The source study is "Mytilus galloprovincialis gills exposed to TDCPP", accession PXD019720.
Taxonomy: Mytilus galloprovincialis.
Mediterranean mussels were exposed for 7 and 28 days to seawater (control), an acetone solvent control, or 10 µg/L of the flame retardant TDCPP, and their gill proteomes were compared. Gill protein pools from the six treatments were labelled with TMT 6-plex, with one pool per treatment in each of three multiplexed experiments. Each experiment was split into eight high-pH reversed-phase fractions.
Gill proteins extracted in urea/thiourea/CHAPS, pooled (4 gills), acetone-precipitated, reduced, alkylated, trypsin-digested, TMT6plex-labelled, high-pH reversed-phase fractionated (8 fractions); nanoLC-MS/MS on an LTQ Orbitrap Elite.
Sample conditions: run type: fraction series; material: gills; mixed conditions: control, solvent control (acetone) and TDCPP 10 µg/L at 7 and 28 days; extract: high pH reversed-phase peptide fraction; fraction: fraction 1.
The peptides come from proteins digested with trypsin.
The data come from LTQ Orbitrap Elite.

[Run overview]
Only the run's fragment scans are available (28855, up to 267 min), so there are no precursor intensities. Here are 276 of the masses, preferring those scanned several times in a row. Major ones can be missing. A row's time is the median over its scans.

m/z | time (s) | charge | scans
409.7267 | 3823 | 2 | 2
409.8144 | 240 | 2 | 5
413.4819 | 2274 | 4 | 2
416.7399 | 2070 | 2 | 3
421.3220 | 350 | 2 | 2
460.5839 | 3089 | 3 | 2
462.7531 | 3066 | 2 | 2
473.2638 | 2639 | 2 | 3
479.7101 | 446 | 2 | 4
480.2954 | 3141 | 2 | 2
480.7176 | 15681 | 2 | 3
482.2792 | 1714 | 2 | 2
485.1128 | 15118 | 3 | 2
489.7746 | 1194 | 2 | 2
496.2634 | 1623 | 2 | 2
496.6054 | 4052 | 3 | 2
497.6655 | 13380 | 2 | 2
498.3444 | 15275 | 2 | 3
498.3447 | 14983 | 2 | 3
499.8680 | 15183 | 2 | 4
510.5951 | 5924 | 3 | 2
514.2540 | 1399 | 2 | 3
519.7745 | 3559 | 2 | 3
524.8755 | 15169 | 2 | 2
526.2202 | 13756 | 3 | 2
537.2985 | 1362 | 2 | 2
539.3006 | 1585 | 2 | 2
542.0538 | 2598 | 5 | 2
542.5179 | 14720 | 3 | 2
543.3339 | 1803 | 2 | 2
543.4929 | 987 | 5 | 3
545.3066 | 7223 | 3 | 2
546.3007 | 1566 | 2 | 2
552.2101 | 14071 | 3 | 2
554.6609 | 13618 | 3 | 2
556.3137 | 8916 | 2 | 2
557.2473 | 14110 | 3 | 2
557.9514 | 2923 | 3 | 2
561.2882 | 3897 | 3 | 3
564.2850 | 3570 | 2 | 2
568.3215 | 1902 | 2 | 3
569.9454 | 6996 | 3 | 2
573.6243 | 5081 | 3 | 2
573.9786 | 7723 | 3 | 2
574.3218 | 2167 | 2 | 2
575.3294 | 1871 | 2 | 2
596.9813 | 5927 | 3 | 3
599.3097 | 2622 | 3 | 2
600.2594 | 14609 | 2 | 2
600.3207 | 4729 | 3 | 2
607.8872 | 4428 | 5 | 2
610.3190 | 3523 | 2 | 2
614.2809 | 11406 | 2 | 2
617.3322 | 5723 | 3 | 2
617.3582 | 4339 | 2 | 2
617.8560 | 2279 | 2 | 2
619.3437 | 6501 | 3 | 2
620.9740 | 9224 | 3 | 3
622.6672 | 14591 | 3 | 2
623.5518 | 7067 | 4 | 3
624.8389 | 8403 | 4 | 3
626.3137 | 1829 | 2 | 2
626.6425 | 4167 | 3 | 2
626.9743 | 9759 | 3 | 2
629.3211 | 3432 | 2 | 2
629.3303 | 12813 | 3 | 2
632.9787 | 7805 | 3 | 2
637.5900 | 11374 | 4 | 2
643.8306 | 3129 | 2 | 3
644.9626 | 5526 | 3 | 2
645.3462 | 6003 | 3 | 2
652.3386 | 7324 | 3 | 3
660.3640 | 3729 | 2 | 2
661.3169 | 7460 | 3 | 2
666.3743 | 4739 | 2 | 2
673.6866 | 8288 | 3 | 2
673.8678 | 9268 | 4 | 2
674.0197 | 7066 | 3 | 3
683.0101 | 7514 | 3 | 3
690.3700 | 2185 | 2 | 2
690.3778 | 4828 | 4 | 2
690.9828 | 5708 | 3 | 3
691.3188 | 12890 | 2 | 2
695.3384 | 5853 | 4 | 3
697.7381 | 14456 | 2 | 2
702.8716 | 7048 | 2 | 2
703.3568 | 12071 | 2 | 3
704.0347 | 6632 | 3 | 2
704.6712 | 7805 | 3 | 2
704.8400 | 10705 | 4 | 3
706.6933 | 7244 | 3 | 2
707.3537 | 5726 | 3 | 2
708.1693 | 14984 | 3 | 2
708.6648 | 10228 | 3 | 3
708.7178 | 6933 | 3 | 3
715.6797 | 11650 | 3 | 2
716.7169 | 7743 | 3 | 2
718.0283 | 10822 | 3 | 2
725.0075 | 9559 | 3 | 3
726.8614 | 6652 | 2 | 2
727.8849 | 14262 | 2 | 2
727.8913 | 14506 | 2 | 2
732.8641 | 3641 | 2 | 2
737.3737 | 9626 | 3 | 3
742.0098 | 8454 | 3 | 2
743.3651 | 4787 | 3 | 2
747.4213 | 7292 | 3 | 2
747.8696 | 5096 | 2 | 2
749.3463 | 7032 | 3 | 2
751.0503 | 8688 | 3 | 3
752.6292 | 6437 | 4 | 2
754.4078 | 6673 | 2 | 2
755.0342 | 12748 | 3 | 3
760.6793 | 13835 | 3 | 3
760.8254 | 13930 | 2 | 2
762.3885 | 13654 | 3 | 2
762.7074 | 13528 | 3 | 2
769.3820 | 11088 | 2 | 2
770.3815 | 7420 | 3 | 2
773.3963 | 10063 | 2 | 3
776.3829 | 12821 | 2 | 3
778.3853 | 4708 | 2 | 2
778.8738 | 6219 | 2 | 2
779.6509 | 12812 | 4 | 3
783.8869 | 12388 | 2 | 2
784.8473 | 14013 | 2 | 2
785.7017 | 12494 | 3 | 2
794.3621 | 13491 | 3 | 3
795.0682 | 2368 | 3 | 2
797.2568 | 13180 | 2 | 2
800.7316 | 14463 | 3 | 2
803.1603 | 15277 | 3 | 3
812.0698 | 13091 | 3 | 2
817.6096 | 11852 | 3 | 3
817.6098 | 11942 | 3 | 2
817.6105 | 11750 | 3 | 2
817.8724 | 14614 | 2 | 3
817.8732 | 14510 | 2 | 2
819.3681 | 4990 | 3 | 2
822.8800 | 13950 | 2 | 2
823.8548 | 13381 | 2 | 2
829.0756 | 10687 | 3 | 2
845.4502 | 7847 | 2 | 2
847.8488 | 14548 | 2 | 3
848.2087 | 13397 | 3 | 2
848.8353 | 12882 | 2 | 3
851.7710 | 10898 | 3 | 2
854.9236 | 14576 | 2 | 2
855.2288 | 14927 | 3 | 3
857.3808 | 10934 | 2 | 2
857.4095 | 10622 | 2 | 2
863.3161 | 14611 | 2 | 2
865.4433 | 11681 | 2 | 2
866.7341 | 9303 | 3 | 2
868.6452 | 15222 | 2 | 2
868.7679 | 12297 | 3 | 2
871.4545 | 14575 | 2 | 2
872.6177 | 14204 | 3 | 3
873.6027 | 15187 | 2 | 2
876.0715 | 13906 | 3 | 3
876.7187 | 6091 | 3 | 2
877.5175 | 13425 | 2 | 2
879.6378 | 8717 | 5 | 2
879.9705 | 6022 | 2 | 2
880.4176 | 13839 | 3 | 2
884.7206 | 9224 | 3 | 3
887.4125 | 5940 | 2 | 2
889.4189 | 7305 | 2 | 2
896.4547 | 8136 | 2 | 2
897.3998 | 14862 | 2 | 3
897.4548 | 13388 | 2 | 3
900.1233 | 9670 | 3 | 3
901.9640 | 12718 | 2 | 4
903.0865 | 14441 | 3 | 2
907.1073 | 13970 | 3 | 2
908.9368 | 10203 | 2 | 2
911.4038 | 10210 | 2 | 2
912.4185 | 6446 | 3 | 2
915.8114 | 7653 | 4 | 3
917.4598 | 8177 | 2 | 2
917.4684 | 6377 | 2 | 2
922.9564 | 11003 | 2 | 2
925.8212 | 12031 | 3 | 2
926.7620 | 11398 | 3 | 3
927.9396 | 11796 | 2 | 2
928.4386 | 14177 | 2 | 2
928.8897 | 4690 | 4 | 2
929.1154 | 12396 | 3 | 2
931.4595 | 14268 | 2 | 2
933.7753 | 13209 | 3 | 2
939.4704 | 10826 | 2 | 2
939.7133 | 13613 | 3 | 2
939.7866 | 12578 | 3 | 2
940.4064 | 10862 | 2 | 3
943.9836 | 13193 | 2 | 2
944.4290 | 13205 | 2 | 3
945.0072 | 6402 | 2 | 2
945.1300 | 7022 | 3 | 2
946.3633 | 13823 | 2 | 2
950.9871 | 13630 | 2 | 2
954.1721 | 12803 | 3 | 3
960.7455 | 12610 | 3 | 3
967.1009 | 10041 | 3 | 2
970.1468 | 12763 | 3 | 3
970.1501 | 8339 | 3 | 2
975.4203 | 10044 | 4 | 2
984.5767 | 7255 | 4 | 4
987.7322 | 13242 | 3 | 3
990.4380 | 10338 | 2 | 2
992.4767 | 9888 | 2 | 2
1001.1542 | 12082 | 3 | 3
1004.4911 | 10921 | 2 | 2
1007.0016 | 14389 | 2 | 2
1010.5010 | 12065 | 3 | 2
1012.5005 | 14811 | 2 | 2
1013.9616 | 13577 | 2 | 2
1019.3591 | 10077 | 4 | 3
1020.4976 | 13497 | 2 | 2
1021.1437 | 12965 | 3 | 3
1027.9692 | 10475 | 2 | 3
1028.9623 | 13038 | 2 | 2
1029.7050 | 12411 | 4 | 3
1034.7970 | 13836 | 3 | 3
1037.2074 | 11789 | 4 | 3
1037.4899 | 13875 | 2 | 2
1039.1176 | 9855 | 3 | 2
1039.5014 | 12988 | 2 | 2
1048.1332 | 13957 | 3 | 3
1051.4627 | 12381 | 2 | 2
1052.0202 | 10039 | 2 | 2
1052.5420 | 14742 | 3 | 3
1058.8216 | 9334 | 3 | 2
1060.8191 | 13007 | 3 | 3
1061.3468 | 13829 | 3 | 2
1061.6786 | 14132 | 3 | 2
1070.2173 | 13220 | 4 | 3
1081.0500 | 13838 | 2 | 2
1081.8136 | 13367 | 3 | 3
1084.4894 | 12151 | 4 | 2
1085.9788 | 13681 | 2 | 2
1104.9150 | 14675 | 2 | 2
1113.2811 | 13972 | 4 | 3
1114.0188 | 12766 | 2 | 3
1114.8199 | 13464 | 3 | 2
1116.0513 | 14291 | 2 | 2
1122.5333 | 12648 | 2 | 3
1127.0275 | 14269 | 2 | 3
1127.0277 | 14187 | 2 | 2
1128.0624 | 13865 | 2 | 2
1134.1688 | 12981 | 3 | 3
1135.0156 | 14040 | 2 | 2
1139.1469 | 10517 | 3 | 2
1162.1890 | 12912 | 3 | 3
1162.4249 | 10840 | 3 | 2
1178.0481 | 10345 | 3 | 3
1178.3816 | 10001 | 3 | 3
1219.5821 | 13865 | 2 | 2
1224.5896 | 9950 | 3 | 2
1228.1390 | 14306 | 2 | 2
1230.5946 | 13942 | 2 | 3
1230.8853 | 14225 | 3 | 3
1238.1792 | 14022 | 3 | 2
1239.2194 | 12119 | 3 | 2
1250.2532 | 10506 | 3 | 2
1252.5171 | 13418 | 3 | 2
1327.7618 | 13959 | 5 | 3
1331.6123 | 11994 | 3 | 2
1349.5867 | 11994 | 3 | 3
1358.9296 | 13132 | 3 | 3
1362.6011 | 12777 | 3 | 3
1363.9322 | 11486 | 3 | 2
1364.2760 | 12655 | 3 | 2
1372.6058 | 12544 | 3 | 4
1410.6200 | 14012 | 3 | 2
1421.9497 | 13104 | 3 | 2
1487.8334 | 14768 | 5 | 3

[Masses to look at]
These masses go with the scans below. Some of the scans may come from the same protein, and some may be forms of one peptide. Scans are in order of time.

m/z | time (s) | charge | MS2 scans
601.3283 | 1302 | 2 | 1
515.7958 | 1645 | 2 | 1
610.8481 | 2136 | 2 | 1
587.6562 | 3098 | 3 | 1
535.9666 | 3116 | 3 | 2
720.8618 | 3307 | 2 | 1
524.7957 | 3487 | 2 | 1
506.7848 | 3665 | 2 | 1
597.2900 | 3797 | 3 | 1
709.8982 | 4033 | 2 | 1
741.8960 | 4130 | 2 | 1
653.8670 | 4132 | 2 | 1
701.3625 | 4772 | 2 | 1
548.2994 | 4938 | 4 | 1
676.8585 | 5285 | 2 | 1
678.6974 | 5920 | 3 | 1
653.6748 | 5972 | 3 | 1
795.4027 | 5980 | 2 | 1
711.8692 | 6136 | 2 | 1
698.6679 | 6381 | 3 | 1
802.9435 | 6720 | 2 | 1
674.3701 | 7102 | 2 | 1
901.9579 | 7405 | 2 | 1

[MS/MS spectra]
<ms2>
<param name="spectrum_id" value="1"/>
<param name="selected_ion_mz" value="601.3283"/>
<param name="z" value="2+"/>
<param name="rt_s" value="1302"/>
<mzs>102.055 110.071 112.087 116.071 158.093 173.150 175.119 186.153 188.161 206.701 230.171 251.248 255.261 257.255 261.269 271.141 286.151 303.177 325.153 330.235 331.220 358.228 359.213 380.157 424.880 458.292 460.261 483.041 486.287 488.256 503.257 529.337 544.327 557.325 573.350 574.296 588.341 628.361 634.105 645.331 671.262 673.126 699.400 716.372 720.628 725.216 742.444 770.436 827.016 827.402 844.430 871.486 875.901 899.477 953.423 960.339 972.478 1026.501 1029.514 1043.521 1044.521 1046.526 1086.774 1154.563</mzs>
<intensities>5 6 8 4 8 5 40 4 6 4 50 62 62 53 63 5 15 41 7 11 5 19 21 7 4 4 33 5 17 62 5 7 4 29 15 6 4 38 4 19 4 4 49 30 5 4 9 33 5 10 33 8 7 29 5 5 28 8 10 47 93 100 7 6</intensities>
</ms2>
Identified fragments: y1+ +R (175.119) | y2+ +Q (303.177) | y4+ +AE (503.257) | y5+ +A (574.296) | y6+ +A (645.331) | y7+ +A (716.372) | y8+ +Q (844.430) | b1+ +[TMT6plex]-Q (358.228) | b2+ +Q (486.287) | b3+ +A (557.325) | b4+ +A (628.361) | b5+ +A (699.400) | b6+ +A (770.436) | b7+ +E (899.477) | y1-NH3+ (158.093) | y2-NH3+ (286.151) | y8-NH3+ (827.402) | a1+ (330.235) | a2+ (458.292) | a6+ (742.444) | a7+ (871.486) | internal QAA (271.141) | immonium E (102.055) | immonium R-NH3 (112.087) | tag ion (230.171)
Candidate peptides:
1) [TMT6plex]-QQAAAAEQR (prob. 0.99)

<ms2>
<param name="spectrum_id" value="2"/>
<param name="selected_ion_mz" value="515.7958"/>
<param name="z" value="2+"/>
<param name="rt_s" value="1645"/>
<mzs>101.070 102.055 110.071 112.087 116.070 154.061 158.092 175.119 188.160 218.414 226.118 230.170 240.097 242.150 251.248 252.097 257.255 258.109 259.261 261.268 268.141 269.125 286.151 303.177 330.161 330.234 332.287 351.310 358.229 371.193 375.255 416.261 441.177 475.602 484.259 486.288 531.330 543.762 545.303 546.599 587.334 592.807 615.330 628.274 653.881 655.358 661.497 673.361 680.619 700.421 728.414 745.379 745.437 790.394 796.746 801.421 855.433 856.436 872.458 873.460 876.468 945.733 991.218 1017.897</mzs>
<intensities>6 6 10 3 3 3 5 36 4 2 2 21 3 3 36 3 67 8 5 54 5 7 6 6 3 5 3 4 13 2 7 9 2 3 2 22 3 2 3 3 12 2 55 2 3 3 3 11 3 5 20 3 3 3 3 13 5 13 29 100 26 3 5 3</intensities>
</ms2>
Identified fragments: y1+ +R (175.119) | y3+ +GA (303.177) | y4+ +L (416.261) | y5+ +E (545.303) | y6+ +Q (673.361) | b1+ +[TMT6plex]-Q (358.229) | b2+ +Q (486.288) | b3+ +E (615.330) | b4+ +L (728.414) | y1-NH3+ (158.092) | y3-NH3+ (286.151) | y6-H2O+ (655.358) | a1+ (330.234) | a3+ (587.334) | a4+ (700.421) | internal LGA (242.150) | internal QEL (371.193) | immonium Q (101.070) | immonium E (102.055) | immonium R-NH3 (112.087) | tag ion (230.170)
Candidate peptides:
1) [TMT6plex]-QQELGAR (prob. 0.65)

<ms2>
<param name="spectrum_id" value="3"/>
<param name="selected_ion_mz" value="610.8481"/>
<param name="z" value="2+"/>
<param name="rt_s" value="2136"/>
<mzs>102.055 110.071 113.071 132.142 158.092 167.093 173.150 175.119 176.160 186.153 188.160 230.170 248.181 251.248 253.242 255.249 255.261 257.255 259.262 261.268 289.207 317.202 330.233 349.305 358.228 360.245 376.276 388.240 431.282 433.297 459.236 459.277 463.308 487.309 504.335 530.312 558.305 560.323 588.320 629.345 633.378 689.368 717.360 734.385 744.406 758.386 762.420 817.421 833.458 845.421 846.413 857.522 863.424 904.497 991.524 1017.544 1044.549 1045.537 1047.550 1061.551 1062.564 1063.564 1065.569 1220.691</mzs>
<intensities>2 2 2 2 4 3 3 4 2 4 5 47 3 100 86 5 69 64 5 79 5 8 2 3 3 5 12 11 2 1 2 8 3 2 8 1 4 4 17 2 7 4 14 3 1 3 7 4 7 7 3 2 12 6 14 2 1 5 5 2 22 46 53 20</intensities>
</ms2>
Identified fragments: y1+ +K[TMT6plex] (376.276) | y2+ +Q (504.335) | y3+ +E (633.378) | y4+ +E (762.420) | y5+ +A (833.458) | y6+ +A (904.497) | b1+ +[TMT6plex]-S (317.202) | b2+ +A (388.240) | b3+ +A (459.277) | b4+ +E (588.320) | b5+ +E (717.360) | b6+ +Q (845.421) | y2-NH3+ (487.309) | y4-H2O+ (744.406) | a1+ (289.207) | a2+ (360.245) | a3+ (431.282) | a4+ (560.323) | a5+ (689.368) | a6+ (817.421) | p+ (1220.691) | immonium E (102.055) | tag ion (230.170)
Candidate peptides:
1) [TMT6plex]-SAAEEQK[TMT6plex] (prob. 0.99)

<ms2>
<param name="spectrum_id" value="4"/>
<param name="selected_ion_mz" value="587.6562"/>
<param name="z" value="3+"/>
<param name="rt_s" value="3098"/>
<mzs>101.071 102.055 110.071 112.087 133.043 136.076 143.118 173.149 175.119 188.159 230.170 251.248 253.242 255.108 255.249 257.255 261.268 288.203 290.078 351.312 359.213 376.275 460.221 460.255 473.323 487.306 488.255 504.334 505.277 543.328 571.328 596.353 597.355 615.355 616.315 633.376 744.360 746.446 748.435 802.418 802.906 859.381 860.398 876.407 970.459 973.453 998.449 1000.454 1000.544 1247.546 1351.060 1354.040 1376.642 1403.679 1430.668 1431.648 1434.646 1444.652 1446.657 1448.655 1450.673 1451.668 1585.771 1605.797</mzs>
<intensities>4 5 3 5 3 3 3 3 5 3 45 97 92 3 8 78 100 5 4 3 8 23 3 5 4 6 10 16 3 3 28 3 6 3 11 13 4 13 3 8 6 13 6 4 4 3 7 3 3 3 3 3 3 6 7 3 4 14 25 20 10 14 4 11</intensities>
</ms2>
Identified fragments: y1+ +K[TMT6plex] (376.275) | y2+ +Q (504.334) | y3+ +E (633.376) | b1+ +[TMT6plex]-E (359.213) | b2+ +E (488.255) | b3+ +Q (616.315) | y2-NH3+ (487.306) | immonium Q (101.071) | immonium E (102.055) | immonium R-NH3 (112.087) | tag ion (230.170)
Candidate peptides:
1) [TMT6plex]-EEQQDRLEQK[TMT6plex] (prob. 0.90)

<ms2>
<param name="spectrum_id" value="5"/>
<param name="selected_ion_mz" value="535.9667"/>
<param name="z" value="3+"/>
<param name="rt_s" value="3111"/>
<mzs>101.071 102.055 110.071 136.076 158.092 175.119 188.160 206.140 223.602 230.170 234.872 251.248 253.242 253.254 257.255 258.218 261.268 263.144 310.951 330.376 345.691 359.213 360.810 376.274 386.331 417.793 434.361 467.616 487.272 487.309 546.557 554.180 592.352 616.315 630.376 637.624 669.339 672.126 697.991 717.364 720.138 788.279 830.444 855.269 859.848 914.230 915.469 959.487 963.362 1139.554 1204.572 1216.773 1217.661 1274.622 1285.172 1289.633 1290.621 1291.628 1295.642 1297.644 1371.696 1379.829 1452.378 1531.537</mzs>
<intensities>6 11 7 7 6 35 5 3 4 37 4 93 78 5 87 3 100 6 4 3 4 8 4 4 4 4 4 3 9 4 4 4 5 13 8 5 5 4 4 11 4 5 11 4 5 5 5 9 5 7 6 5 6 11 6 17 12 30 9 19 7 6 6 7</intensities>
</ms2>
Identified fragments: y1+ +R (175.119) | b1+ +[TMT6plex]-E (359.213) | b2+ +Q (487.272) | b3+ +E (616.315) | b4+ +T (717.364) | b5+ +L (830.444) | b6+ +E (959.487) | y1-NH3+ (158.092) | y3-NH3+ (630.376) | immonium Q (101.071) | immonium E (102.055) | tag ion (230.170)
Candidate peptides:
1) [TMT6plex]-EQETLEK[TMT6plex]DR (prob. 0.90)

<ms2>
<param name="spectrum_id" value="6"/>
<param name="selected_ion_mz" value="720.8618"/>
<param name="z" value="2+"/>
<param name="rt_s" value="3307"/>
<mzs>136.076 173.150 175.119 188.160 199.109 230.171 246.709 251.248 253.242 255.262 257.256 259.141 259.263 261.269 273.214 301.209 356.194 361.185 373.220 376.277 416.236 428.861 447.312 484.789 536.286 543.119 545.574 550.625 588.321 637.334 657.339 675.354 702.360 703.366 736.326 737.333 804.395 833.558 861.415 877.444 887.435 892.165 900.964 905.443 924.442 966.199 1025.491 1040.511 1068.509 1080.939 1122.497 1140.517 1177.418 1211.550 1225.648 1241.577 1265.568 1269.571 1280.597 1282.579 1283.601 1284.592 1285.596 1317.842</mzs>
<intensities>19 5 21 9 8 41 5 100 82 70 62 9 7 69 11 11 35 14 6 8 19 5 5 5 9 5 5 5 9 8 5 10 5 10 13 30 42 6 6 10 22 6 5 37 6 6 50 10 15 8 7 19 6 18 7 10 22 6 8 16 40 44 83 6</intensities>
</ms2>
Identified fragments: y1+ +R (175.119) | y3+ +PT (373.220) | y4+ +Y (536.286) | y5+ +T (637.334) | y8+ +ASE (924.442) | y9+ +T (1025.491) | y10+ +D (1140.517) | b1+ +[TMT6plex]-A (301.209) | b2+ +D (416.236) | b4+ +TA (588.321) | b5+ +S (675.354) | b6+ +E (804.395) | b7+ +T (905.443) | b8+ +Y (1068.509) | y2-NH3+ (259.141) | y3-NH3+ (356.194) | b5-H2O+ (657.339) | b7-H2O+ (887.435) | a1+ (273.214) | a7+ (877.444) | a8+ (1040.511) | immonium Y (136.076) | tag ion (230.171)
Candidate peptides:
1) [TMT6plex]-ADTASETYPTR (prob. 0.99)

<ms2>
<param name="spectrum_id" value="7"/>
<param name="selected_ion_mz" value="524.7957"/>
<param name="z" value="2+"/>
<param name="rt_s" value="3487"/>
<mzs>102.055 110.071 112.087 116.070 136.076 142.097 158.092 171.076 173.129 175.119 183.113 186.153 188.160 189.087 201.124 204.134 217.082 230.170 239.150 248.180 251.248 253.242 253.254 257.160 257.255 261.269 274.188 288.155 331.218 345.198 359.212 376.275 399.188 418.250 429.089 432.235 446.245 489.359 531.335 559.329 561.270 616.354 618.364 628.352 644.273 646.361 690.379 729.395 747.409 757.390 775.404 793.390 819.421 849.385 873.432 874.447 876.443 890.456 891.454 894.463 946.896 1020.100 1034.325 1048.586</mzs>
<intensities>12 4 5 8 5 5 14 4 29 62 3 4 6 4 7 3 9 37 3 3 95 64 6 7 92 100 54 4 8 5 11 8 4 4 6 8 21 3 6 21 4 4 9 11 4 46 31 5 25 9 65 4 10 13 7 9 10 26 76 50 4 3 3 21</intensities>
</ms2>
Identified fragments: y1+ +R (175.119) | y2+ +V (274.188) | y6+ (690.379) | b1+ +[TMT6plex]-E (359.212) | b2+ +S (446.245) | b3+ +L (559.329) | b4+ +S (646.361) | b5+ +E (775.404) | y1-NH3+ (158.092) | y2-NH3+ (257.160) | b4-H2O+ (628.352) | b5-H2O+ (757.390) | a1+ (331.218) | a2+ (418.250) | a3+ (531.335) | a4+ (618.364) | a5+ (747.409) | p+ (1048.586) | internal SLS (288.155) | immonium E (102.055) | immonium R-NH3 (112.087) | tag ion (230.170)
Candidate peptides:
1) [TMT6plex]-ESLSEVR (prob. 0.80)

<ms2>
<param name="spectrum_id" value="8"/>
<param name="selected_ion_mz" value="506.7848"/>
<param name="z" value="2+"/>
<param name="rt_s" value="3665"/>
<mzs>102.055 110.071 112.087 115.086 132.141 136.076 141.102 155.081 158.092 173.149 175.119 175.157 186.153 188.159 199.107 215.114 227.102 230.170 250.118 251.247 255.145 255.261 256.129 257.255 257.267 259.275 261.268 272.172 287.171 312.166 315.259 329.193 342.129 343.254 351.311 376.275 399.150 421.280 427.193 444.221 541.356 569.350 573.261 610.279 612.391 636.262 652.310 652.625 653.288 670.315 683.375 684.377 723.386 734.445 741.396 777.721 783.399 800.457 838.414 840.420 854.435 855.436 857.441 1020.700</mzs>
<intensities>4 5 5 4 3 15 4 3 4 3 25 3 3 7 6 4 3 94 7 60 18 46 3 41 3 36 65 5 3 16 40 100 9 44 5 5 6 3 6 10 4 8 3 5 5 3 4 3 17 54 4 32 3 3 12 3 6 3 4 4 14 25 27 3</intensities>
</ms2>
Identified fragments: y1+ +R (175.119) | y2+ +P (272.172) | y3+ +G (329.193) | y4+ +D (444.221) | y5+ +E (573.261) | y6+ +P (670.315) | b1+ +[TMT6plex]-I (343.254) | b3+ +PE (569.350) | b4+ +D (684.377) | b5+ +G (741.396) | y1-NH3+ (158.092) | y2-NH3+ (255.145) | y3-NH3+ (312.166) | y4-NH3+ (427.193) | y6-H2O+ (652.310) | y6-NH3+ (653.288) | b5-H2O+ (723.386) | a1+ (315.259) | a3+ (541.356) | internal GP (155.081) | internal PE-CO (199.107) | internal PE (227.102) | internal PED (342.129) | internal PEDG (399.150) | immonium E (102.055) | immonium R-NH3 (112.087) | tag ion (230.170)
Candidate peptides:
1) [TMT6plex]-IPEDGPR (prob. 0.99)

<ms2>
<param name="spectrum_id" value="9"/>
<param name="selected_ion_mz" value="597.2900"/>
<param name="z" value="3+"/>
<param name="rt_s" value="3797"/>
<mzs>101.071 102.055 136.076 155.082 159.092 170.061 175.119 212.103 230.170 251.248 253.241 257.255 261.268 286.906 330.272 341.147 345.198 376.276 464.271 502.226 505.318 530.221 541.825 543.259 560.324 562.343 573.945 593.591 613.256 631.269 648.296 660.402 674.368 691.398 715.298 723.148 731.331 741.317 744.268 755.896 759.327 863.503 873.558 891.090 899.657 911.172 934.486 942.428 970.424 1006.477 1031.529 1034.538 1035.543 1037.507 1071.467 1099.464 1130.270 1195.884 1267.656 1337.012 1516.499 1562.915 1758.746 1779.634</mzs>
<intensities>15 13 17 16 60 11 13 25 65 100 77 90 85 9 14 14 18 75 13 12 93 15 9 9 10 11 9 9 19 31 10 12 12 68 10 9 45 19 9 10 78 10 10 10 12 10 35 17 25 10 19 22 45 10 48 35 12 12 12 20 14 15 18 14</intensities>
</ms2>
Identified fragments: y1+ +K[TMT6plex] (376.276) | y2+ +E (505.318) | y3+ +W (691.398) | y6+ +GGE (934.486) | y7+ +P (1031.529) | b4+ (530.221) | b5+ +T (631.269) | b6+ +Q (759.327) | b9+ +PGG (970.424) | b10+ +E (1099.464) | y3-NH3+ (674.368) | b5-H2O+ (613.256) | b6-H2O+ (741.317) | a1+ (102.055) | a4+ (502.226) | a6+ (731.331) | a9+ (942.428) | a10+ (1071.467) | internal PGG (212.103) | internal PGGE (341.147) | immonium Q (101.071) | immonium W (159.092) | tag ion (230.170)
Candidate peptides:
1) ERDETQPGGEWEK[TMT6plex] (prob. 0.99)

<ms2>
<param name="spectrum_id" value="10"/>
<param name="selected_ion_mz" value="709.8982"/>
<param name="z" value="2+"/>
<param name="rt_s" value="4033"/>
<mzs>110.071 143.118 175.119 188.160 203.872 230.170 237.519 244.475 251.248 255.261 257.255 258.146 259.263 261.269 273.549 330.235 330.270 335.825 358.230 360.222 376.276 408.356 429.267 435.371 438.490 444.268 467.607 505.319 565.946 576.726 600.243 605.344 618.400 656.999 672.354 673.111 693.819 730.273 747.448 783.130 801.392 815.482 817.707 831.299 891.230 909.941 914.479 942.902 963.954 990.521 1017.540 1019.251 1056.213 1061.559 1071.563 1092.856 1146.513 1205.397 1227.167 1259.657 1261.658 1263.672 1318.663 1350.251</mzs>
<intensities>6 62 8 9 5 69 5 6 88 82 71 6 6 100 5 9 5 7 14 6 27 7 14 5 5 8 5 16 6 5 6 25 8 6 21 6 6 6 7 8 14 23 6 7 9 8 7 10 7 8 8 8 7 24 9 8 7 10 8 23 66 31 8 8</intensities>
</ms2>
Identified fragments: y1+ +K[TMT6plex] (376.276) | y2+ +E (505.319) | y3+ +I (618.400) | y4+ +E (747.448) | y6+ +QD (990.521) | y7+ +A (1061.559) | b1+ +[TMT6plex]-Q (358.230) | b2+ +A (429.267) | b4+ +QD (672.354) | b5+ +E (801.392) | b6+ +I (914.479) | a1+ (330.235) | tag ion (230.170)
Candidate peptides:
1) [TMT6plex]-QAQDEIEK[TMT6plex] (prob. 0.99)

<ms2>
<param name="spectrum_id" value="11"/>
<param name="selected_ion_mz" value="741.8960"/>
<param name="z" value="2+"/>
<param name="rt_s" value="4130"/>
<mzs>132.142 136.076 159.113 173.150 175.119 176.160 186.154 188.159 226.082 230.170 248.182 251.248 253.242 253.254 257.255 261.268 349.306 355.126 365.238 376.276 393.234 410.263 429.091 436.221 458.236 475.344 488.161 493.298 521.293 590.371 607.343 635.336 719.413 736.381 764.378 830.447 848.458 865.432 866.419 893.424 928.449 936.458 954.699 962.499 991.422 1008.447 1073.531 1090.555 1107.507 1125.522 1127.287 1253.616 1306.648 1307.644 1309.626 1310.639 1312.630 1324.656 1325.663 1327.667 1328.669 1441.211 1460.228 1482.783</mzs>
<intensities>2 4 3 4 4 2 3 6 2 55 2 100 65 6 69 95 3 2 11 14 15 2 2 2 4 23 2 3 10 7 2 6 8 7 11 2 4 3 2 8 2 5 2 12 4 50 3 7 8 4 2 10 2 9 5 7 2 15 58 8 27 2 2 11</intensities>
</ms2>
Identified fragments: y1+ +K[TMT6plex] (376.276) | y2+ +V (475.344) | y3+ +D (590.371) | y4+ +E (719.413) | y5+ +E (848.458) | y6+ +N (962.499) | y7+ +Q (1090.555) | b1+ +[TMT6plex]-Y (393.234) | b2+ +Q (521.293) | b3+ +N (635.336) | b4+ +E (764.378) | b5+ +E (893.424) | b6+ +D (1008.447) | b7+ +V (1107.507) | y5-H2O+ (830.447) | y7-NH3+ (1073.531) | b6-NH3+ (991.422) | a1+ (365.238) | a2+ (493.298) | a3+ (607.343) | a4+ (736.381) | p+ (1482.783) | internal NEED (488.161) | immonium Y (136.076) | tag ion (230.170)
Candidate peptides:
1) [TMT6plex]-YQNEEDVK[TMT6plex] (prob. 0.99)

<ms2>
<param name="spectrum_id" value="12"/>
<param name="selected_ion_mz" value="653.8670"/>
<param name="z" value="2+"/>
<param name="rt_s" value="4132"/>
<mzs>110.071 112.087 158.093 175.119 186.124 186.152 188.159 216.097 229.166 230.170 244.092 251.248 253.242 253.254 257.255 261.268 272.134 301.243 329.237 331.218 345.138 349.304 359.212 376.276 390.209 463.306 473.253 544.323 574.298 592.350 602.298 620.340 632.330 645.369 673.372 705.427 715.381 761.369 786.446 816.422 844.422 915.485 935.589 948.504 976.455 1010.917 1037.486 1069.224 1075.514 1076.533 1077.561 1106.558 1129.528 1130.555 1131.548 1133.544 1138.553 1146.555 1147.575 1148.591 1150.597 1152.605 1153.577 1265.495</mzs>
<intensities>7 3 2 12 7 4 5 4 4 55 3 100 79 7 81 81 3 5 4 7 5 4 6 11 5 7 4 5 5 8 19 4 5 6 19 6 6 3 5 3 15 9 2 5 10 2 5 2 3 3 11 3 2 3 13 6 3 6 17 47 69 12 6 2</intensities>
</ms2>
Identified fragments: y1+ +K[TMT6plex] (376.276) | y2+ +S (463.306) | y3+ +E (592.350) | y4+ +L (705.427) | y6+ +NE (948.504) | b1+ +[TMT6plex]-E (359.212) | b2+ +N (473.253) | b3+ +E (602.298) | b4+ +L (715.381) | b5+ +E (844.422) | a1+ (331.218) | a3+ (574.298) | a5+ (816.422) | tag ion (230.170)
Candidate peptides:
1) [TMT6plex]-ENELESK[TMT6plex] (prob. 0.90)

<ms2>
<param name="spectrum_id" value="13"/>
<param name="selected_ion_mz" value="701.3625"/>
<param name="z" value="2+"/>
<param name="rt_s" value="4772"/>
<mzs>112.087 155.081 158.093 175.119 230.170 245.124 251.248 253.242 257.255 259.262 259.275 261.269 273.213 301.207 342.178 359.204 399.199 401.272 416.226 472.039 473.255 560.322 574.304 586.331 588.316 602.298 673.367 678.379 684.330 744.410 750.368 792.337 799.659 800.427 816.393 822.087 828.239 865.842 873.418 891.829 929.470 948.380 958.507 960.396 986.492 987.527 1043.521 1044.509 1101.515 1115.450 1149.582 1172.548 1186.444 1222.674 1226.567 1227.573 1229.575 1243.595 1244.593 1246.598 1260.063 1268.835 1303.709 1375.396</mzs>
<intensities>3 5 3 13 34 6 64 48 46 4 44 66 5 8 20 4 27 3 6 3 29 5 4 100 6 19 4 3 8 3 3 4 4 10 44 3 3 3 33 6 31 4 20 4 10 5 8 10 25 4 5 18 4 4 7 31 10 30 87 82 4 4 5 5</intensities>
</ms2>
Identified fragments: y1+ +R (175.119) | y3+ +PS (359.204) | y4+ +G (416.226) | y6+ +GL (586.331) | y8+ +VD (800.427) | y9+ +E (929.470) | y11+ +GD (1101.515) | b1+ +[TMT6plex]-A (301.207) | b3+ +GD (473.255) | b4+ +E (602.298) | b6+ +VD (816.393) | b7+ +G (873.418) | b8+ +L (986.492) | b9+ +G (1043.521) | y1-NH3+ (158.093) | y2-NH3+ (245.124) | y3-NH3+ (342.178) | y4-NH3+ (399.199) | y7-NH3+ (684.330) | a1+ (273.213) | a4+ (574.304) | a8+ (958.507) | immonium R-NH3 (112.087) | tag ion (230.170)
Candidate peptides:
1) [TMT6plex]-AGDEVDGLGPSR (prob. 0.99)

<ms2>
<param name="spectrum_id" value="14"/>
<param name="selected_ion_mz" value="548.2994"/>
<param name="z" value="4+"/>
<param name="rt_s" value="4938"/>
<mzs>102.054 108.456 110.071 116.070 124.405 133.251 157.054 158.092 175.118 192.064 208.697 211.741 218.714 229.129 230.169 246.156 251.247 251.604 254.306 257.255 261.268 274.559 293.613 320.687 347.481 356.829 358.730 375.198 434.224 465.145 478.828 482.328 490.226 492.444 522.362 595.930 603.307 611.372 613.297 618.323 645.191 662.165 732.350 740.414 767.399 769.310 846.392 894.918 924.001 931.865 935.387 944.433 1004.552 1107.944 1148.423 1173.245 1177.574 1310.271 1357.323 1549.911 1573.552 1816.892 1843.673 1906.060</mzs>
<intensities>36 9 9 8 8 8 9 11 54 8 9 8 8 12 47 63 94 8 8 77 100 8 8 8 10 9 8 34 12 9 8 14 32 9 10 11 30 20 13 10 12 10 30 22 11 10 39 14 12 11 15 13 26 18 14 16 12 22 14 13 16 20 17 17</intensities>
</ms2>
Identified fragments: y1+ +R (175.118) | y2+ +A (246.156) | y3+ +E (375.198) | y4+ +D (490.226) | y5+ +L (603.307) | y6+ +E (732.350) | y7+ +N (846.392) | y1-NH3+ (158.092) | y2-NH3+ (229.129) | b2-NH3+ (482.328) | b3-NH3+ (611.372) | b4-NH3+ (740.414) | immonium E (102.054) | tag ion (230.169)
Candidate peptides:
1) [TMT6plex]-RIEEETK[TMT6plex]NELDEAR (prob. 0.99)

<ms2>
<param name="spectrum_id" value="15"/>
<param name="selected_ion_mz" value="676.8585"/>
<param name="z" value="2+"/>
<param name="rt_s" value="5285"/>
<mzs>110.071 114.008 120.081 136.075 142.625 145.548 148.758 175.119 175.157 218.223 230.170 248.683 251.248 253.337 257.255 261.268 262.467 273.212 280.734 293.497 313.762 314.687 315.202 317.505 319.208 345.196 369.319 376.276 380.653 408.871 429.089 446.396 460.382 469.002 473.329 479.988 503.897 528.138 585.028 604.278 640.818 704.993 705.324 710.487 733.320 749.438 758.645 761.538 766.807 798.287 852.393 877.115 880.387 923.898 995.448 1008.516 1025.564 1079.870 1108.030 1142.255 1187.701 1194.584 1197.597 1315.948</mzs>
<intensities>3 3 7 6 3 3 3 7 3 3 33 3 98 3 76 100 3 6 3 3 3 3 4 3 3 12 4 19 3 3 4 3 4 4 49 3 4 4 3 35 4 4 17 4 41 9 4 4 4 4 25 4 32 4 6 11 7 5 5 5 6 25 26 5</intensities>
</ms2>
Identified fragments: y1+ +K[TMT6plex] (376.276) | y2+ +P (473.329) | y4+ +EF (749.438) | y7+ +GSD (1008.516) | b1+ +[TMT6plex]-D (345.196) | b4+ +GSD (604.278) | b5+ +E (733.320) | b6+ +F (880.387) | a5+ (705.324) | a6+ (852.393) | immonium F (120.081) | tag ion (230.170)
Candidate peptides:
1) [TMT6plex]-DGSDEFPK[TMT6plex] (prob. 0.95)

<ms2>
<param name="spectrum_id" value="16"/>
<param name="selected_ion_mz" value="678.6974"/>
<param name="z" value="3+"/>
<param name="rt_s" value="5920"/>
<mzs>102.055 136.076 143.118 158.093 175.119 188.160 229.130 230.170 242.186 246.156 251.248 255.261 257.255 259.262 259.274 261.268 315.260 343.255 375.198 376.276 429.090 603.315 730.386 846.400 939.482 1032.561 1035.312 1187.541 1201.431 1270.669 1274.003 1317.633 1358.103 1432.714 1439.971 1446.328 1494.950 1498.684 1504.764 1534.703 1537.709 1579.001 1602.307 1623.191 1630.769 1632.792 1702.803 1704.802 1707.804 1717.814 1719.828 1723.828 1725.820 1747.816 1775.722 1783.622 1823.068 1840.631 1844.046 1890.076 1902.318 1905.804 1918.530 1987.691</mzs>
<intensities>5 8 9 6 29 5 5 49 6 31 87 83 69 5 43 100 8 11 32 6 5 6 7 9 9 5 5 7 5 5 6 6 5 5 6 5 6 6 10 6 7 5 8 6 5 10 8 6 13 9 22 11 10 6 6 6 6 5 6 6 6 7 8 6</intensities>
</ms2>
Against scan 14, this peptide measures about 156.10 Da lighter. Shared peaks include that scan's y1+, y2+, y3+, y5+ and y7+.
Identified fragments: y1+ +R (175.119) | y2+ +A (246.156) | y3+ +E (375.198) | y5+ +LD (603.315) | y7+ +NE (846.400) | b1+ +[TMT6plex]-I (343.255) | b4+ +EEE (730.386) | y1-NH3+ (158.093) | y2-NH3+ (229.130) | a1+ (315.260) | immonium E (102.055) | tag ion (230.170)
Candidate peptides:
1) [TMT6plex]-IEEETK[TMT6plex]NELDEAR (prob. 0.99)

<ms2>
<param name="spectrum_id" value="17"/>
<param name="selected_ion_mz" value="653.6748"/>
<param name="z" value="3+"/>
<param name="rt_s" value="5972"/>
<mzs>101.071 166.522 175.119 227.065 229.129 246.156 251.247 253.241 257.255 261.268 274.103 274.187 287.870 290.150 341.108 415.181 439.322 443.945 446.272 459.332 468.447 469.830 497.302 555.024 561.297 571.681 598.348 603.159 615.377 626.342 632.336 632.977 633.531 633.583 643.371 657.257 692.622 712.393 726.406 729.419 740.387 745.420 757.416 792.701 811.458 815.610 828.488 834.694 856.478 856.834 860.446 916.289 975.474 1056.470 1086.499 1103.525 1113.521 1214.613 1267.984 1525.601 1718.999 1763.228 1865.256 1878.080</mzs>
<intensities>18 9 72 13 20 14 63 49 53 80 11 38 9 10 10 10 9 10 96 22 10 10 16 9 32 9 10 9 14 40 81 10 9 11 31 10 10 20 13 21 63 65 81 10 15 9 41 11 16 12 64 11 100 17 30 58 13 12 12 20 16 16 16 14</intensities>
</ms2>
Identified fragments: y1+ +R (175.119) | y2+ +A (246.156) | y4+ +SL (446.272) | y5+ +D (561.297) | y6+ +A (632.336) | y7+ +L (745.420) | y8+ +D (860.446) | y9+ +D (975.474) | y10+ +Q (1103.525) | b4+ (643.371) | b5+ +N (757.416) | b6+ +V (856.478) | y2-NH3+ (229.129) | y10-NH3+ (1086.499) | b3-NH3+ (497.302) | b4-NH3+ (626.342) | b5-NH3+ (740.387) | a4+ (615.377) | a5+ (729.419) | a6+ (828.488) | internal ADS (274.103) | internal DDLA (415.181) | immonium Q (101.071)
Candidate peptides:
1) [TMT6plex]-RGAENVQDDLADSLAR (prob. 0.99)

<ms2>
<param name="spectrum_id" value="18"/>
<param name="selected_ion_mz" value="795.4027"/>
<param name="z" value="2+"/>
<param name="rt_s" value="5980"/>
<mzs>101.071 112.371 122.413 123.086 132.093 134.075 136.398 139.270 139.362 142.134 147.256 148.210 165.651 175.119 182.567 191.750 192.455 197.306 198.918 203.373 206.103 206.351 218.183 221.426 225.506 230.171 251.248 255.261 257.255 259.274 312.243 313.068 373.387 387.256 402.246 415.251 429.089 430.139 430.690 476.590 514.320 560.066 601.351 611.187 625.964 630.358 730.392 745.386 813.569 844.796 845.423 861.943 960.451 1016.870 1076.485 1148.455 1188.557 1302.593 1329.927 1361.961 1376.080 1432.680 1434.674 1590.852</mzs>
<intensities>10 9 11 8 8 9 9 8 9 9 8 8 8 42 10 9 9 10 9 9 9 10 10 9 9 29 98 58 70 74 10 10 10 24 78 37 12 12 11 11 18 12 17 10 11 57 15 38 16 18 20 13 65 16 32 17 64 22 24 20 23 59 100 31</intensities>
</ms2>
Identified fragments: y1+ +R (175.119) | y3+ +NL (402.246) | y5+ +LD (630.358) | y6+ +D (745.386) | y9+ +SED (1076.485) | b2+ +[TMT6plex]-GQ (415.251) | b3+ +V (514.320) | b4+ +S (601.351) | b5+ +E (730.392) | b6+ +D (845.423) | b7+ +D (960.451) | b9+ +LD (1188.557) | b10+ +N (1302.593) | a2+ (387.256) | immonium Q (101.071) | tag ion (230.171)
Candidate peptides:
1) [TMT6plex]-GQVSEDDLDNLR (prob. 0.99)

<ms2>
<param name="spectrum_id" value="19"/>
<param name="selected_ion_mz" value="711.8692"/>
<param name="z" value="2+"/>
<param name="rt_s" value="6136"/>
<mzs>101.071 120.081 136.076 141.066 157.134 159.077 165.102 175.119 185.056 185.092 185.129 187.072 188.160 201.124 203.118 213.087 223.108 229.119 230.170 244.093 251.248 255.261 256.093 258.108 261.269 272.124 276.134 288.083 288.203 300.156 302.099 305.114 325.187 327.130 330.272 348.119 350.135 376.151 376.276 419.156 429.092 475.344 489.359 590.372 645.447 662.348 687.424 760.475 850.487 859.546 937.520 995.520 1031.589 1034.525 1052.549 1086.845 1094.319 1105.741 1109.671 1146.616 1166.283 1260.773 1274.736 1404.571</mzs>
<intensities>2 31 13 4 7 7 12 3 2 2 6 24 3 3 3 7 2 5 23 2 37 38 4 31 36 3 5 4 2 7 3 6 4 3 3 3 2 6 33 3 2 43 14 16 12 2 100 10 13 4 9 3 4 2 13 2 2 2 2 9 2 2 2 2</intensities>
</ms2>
Identified fragments: y1+ +K[TMT6plex] (376.276) | y2+ +V (475.344) | y3+ +D (590.372) | y4+ +P (687.424) | y5+ +Y (850.487) | y6+ +S (937.520) | y7+ +D (1052.549) | b2+ +AD (187.072) | b3+ +A (258.108) | a2+ (159.077) | internal AL-CO (157.134) | internal PD-CO (185.092) | internal AL (185.129) | internal LD-CO (201.124) | internal PD (213.087) | internal LD (229.119) | internal DAL (300.156) | internal YPD (376.151) | immonium Y (136.076) | tag ion (230.170)
Candidate peptides:
1) ADALDSYPDVK[TMT6plex] (prob. 0.99)

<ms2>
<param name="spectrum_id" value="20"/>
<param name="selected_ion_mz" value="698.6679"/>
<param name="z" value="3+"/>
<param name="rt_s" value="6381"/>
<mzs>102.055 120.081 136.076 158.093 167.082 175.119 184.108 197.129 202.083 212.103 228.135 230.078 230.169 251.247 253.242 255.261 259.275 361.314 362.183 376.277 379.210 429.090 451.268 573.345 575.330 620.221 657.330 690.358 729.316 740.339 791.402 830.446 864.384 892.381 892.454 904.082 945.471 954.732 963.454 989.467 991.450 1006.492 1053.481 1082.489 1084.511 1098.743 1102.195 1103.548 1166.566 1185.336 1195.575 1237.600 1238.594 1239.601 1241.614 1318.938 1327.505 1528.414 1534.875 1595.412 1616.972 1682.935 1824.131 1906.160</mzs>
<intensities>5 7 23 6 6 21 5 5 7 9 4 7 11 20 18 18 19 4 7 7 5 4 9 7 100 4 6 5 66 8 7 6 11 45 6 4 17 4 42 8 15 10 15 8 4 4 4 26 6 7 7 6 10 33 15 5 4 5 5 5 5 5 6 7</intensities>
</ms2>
Identified fragments: y1+ +R (175.119) | y3+ +FG (379.210) | y5+ +PV (575.330) | y6+ +D (690.358) | y7+ +T (791.402) | y8+ +T (892.454) | y9+ +N (1006.492) | y10+ +P (1103.548) | b2+ +IN (228.135) | b6+ (729.316) | b7+ +Y (892.381) | b8+ +V (991.450) | y1-NH3+ (158.093) | y3-NH3+ (362.183) | y9-NH3+ (989.467) | a7+ (864.384) | a8+ (963.454) | internal PN-CO (184.108) | internal VP (197.129) | internal ND-CO (202.083) | internal PN (212.103) | internal ND (230.078) | immonium F (120.081) | immonium Y (136.076)
Candidate peptides:
1) INDRDDYVPNTTDPVFGR (prob. 0.99)

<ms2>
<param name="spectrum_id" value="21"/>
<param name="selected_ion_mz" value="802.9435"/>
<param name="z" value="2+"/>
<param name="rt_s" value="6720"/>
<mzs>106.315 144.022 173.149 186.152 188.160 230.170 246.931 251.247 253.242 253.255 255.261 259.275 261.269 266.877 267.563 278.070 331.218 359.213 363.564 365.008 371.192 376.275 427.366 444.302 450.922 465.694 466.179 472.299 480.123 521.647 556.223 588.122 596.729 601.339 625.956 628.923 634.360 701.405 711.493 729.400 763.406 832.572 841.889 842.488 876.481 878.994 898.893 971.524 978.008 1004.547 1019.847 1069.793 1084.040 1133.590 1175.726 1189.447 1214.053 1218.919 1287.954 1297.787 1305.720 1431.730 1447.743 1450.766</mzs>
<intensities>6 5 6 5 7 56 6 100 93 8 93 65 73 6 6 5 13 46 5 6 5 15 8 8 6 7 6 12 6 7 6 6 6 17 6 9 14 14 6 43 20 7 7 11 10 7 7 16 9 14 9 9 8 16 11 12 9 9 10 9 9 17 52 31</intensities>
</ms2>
Identified fragments: y1+ +K[TMT6plex] (376.275) | y3+ +EE (634.360) | y4+ +E (763.406) | y5+ +L (876.481) | y6+ +Q (1004.547) | y7+ +E (1133.590) | b1+ +[TMT6plex]-E (359.213) | b2+ +I (472.299) | b3+ +E (601.339) | b4+ +Q (729.400) | b5+ +L (842.488) | b6+ +E (971.524) | a1+ (331.218) | a2+ (444.302) | a4+ (701.405) | internal IEQ (371.192) | tag ion (230.170)
Candidate peptides:
1) [TMT6plex]-EIEQLEEEK[TMT6plex] (prob. 0.99)

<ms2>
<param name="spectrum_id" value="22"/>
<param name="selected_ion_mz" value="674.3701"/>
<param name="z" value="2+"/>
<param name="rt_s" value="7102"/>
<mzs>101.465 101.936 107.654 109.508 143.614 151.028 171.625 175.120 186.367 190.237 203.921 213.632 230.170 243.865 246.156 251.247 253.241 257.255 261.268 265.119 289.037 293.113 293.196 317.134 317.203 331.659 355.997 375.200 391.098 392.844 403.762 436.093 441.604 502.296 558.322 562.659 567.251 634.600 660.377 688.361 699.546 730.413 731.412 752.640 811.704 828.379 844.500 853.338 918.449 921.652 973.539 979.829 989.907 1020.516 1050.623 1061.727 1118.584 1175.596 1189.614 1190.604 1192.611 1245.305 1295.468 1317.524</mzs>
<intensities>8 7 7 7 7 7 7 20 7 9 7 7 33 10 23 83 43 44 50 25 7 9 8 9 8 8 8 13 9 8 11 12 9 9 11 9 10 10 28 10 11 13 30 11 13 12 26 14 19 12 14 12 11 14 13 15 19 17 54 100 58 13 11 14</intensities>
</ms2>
Identified fragments: y1+ +R (175.120) | y2+ +A (246.156) | y3+ +E (375.200) | y6+ +ALE (688.361) | y8+ +TE (918.449) | b1+ +[TMT6plex]-S (317.203) | b4+ +LTE (660.377) | b5+ +A (731.412) | b6+ +L (844.500) | b7+ +E (973.539) | tag ion (230.170)
Candidate peptides:
1) [TMT6plex]-SLTEALEEAR (prob. 0.99)

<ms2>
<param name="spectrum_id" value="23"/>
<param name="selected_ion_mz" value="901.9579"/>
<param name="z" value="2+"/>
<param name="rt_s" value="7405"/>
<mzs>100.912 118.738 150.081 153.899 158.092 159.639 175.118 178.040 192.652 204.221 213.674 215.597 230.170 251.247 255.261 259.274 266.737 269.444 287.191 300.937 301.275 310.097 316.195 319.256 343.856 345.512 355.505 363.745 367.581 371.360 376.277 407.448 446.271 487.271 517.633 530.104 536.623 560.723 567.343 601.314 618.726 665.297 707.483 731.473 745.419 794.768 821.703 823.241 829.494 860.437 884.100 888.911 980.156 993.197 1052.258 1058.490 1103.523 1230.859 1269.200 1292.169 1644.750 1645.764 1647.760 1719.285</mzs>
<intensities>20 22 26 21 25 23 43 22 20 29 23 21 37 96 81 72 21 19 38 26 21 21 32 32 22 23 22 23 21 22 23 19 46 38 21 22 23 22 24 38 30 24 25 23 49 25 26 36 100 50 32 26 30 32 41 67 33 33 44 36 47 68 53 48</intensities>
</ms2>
Against scan 17, the neutral mass is about 156.10 Da lighter. Recurring here: scan 17's y1+, y4+, y7+, y8+ and y10+. Shifted by that mass: scan 17's b4+ to 487.271 (b3+ here), b5+ to 601.314 (b4+ here).
Identified fragments: y1+ +R (175.118) | y4+ +SLA (446.271) | y7+ +LAD (745.419) | y8+ +D (860.437) | y10+ +QD (1103.523) | b1+ +[TMT6plex]-G (287.191) | b3+ +AE (487.271) | b4+ +N (601.314) | b8+ (1058.490) | y1-NH3+ (158.092) | tag ion (230.170)
Candidate peptides:
1) [TMT6plex]-GAENVQDDLADSLAR (prob. 0.95)

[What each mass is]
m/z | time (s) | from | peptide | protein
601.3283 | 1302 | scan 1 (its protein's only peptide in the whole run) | [TMT6plex]-QQAAAAEQR | Small VCP/p97-interacting protein (A0A8B6GMT1) (rests on one peptide)
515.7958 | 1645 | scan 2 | [TMT6plex]-QQELGAR (uncertain) | Dystonin (A0A8B6H9N8), if the peptide is right
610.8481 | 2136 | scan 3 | [TMT6plex]-SAAEEQK[TMT6plex] | Microtubule-associated protein Jupiter (A0A8B6CE16)
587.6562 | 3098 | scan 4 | [TMT6plex]-EEQQDRLEQK[TMT6plex] | Clathrin light chain (A0A8B6DB95)
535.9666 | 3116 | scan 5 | [TMT6plex]-EQETLEK[TMT6plex]DR | Dystonin (A0A8B6H9N8)
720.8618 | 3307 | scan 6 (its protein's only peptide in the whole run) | [TMT6plex]-ADTASETYPTR | protein-disulfide reductase (A0A3L5TTJ6) (rests on one peptide)
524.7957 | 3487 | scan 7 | [TMT6plex]-ESLSEVR (uncertain) | ATP-citrate synthase (A0A8B6DV70), if the peptide is right
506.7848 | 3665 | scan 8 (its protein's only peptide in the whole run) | [TMT6plex]-IPEDGPR | Dynein heavy chain, axonemal (A0A8B6FDU3) (rests on one peptide)
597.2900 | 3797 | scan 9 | ERDETQPGGEWEK[TMT6plex] | Clathrin light chain (A0A8B6DB95)
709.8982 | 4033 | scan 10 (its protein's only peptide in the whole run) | [TMT6plex]-QAQDEIEK[TMT6plex] | Dynein regulatory complex protein 9 (A0A8B6BYY8) (rests on one peptide)
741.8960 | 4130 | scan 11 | [TMT6plex]-YQNEEDVK[TMT6plex] | ATP-citrate synthase (A0A8B6DV70)
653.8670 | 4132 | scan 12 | [TMT6plex]-ENELESK[TMT6plex] | Uncharacterized protein (A0A8B6GLU9)
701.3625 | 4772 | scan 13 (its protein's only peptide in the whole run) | [TMT6plex]-AGDEVDGLGPSR | P-type Ca(2+) transporter (A0A8B6GRE3) (rests on one peptide)
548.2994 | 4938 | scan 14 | [TMT6plex]-RIEEETK[TMT6plex]NELDEAR | Phosphatidylinositol transfer protein N-terminal domain-containing protein (A0A8B6HP84)
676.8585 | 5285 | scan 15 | [TMT6plex]-DGSDEFPK[TMT6plex] | Uncharacterized protein (A0A8B6ECD0)
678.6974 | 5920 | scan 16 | [TMT6plex]-IEEETK[TMT6plex]NELDEAR | Phosphatidylinositol transfer protein N-terminal domain-containing protein (A0A8B6HP84)
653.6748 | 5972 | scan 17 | [TMT6plex]-RGAENVQDDLADSLAR | RING-type E3 ubiquitin transferase (A0A8B6ES16)
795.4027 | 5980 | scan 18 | [TMT6plex]-GQVSEDDLDNLR | DNA-repair protein XRCC4 (A0A8B6EY82)
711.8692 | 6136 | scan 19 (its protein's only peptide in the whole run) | ADALDSYPDVK[TMT6plex] | Glutathione S-transferase sigma 2 (J7IEQ6) (rests on one peptide)
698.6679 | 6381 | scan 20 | INDRDDYVPNTTDPVFGR | C2 domain-containing protein (A0A8B6FZ76)
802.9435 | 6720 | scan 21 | [TMT6plex]-EIEQLEEEK[TMT6plex] | DPY30 domain-containing protein (A0A8B6HE47)
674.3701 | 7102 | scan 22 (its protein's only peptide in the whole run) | [TMT6plex]-SLTEALEEAR | Centrosomal protein POC5 (A0A8B6C3I2) (rests on one peptide)
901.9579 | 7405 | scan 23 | [TMT6plex]-GAENVQDDLADSLAR | RING-type E3 ubiquitin transferase (A0A8B6ES16)

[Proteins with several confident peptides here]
- Scans 4 and 9: 2 peptides of Clathrin light chain (MGAL_10B073122, A0A8B6DB95). These scans cover residues 109-118 and 169-181 of its 216 residues.
- Scans 14 and 16: 2 peptides of Phosphatidylinositol transfer protein N-terminal domain-containing protein (MGAL_10B017931, A0A8B6HP84). These scans cover residues 242-255 of its 270 residues.
- Scans 17 and 23: 2 peptides of RING-type E3 ubiquitin transferase (MGAL_10B066650, A0A8B6ES16). These scans cover residues 416-431 of its 859 residues.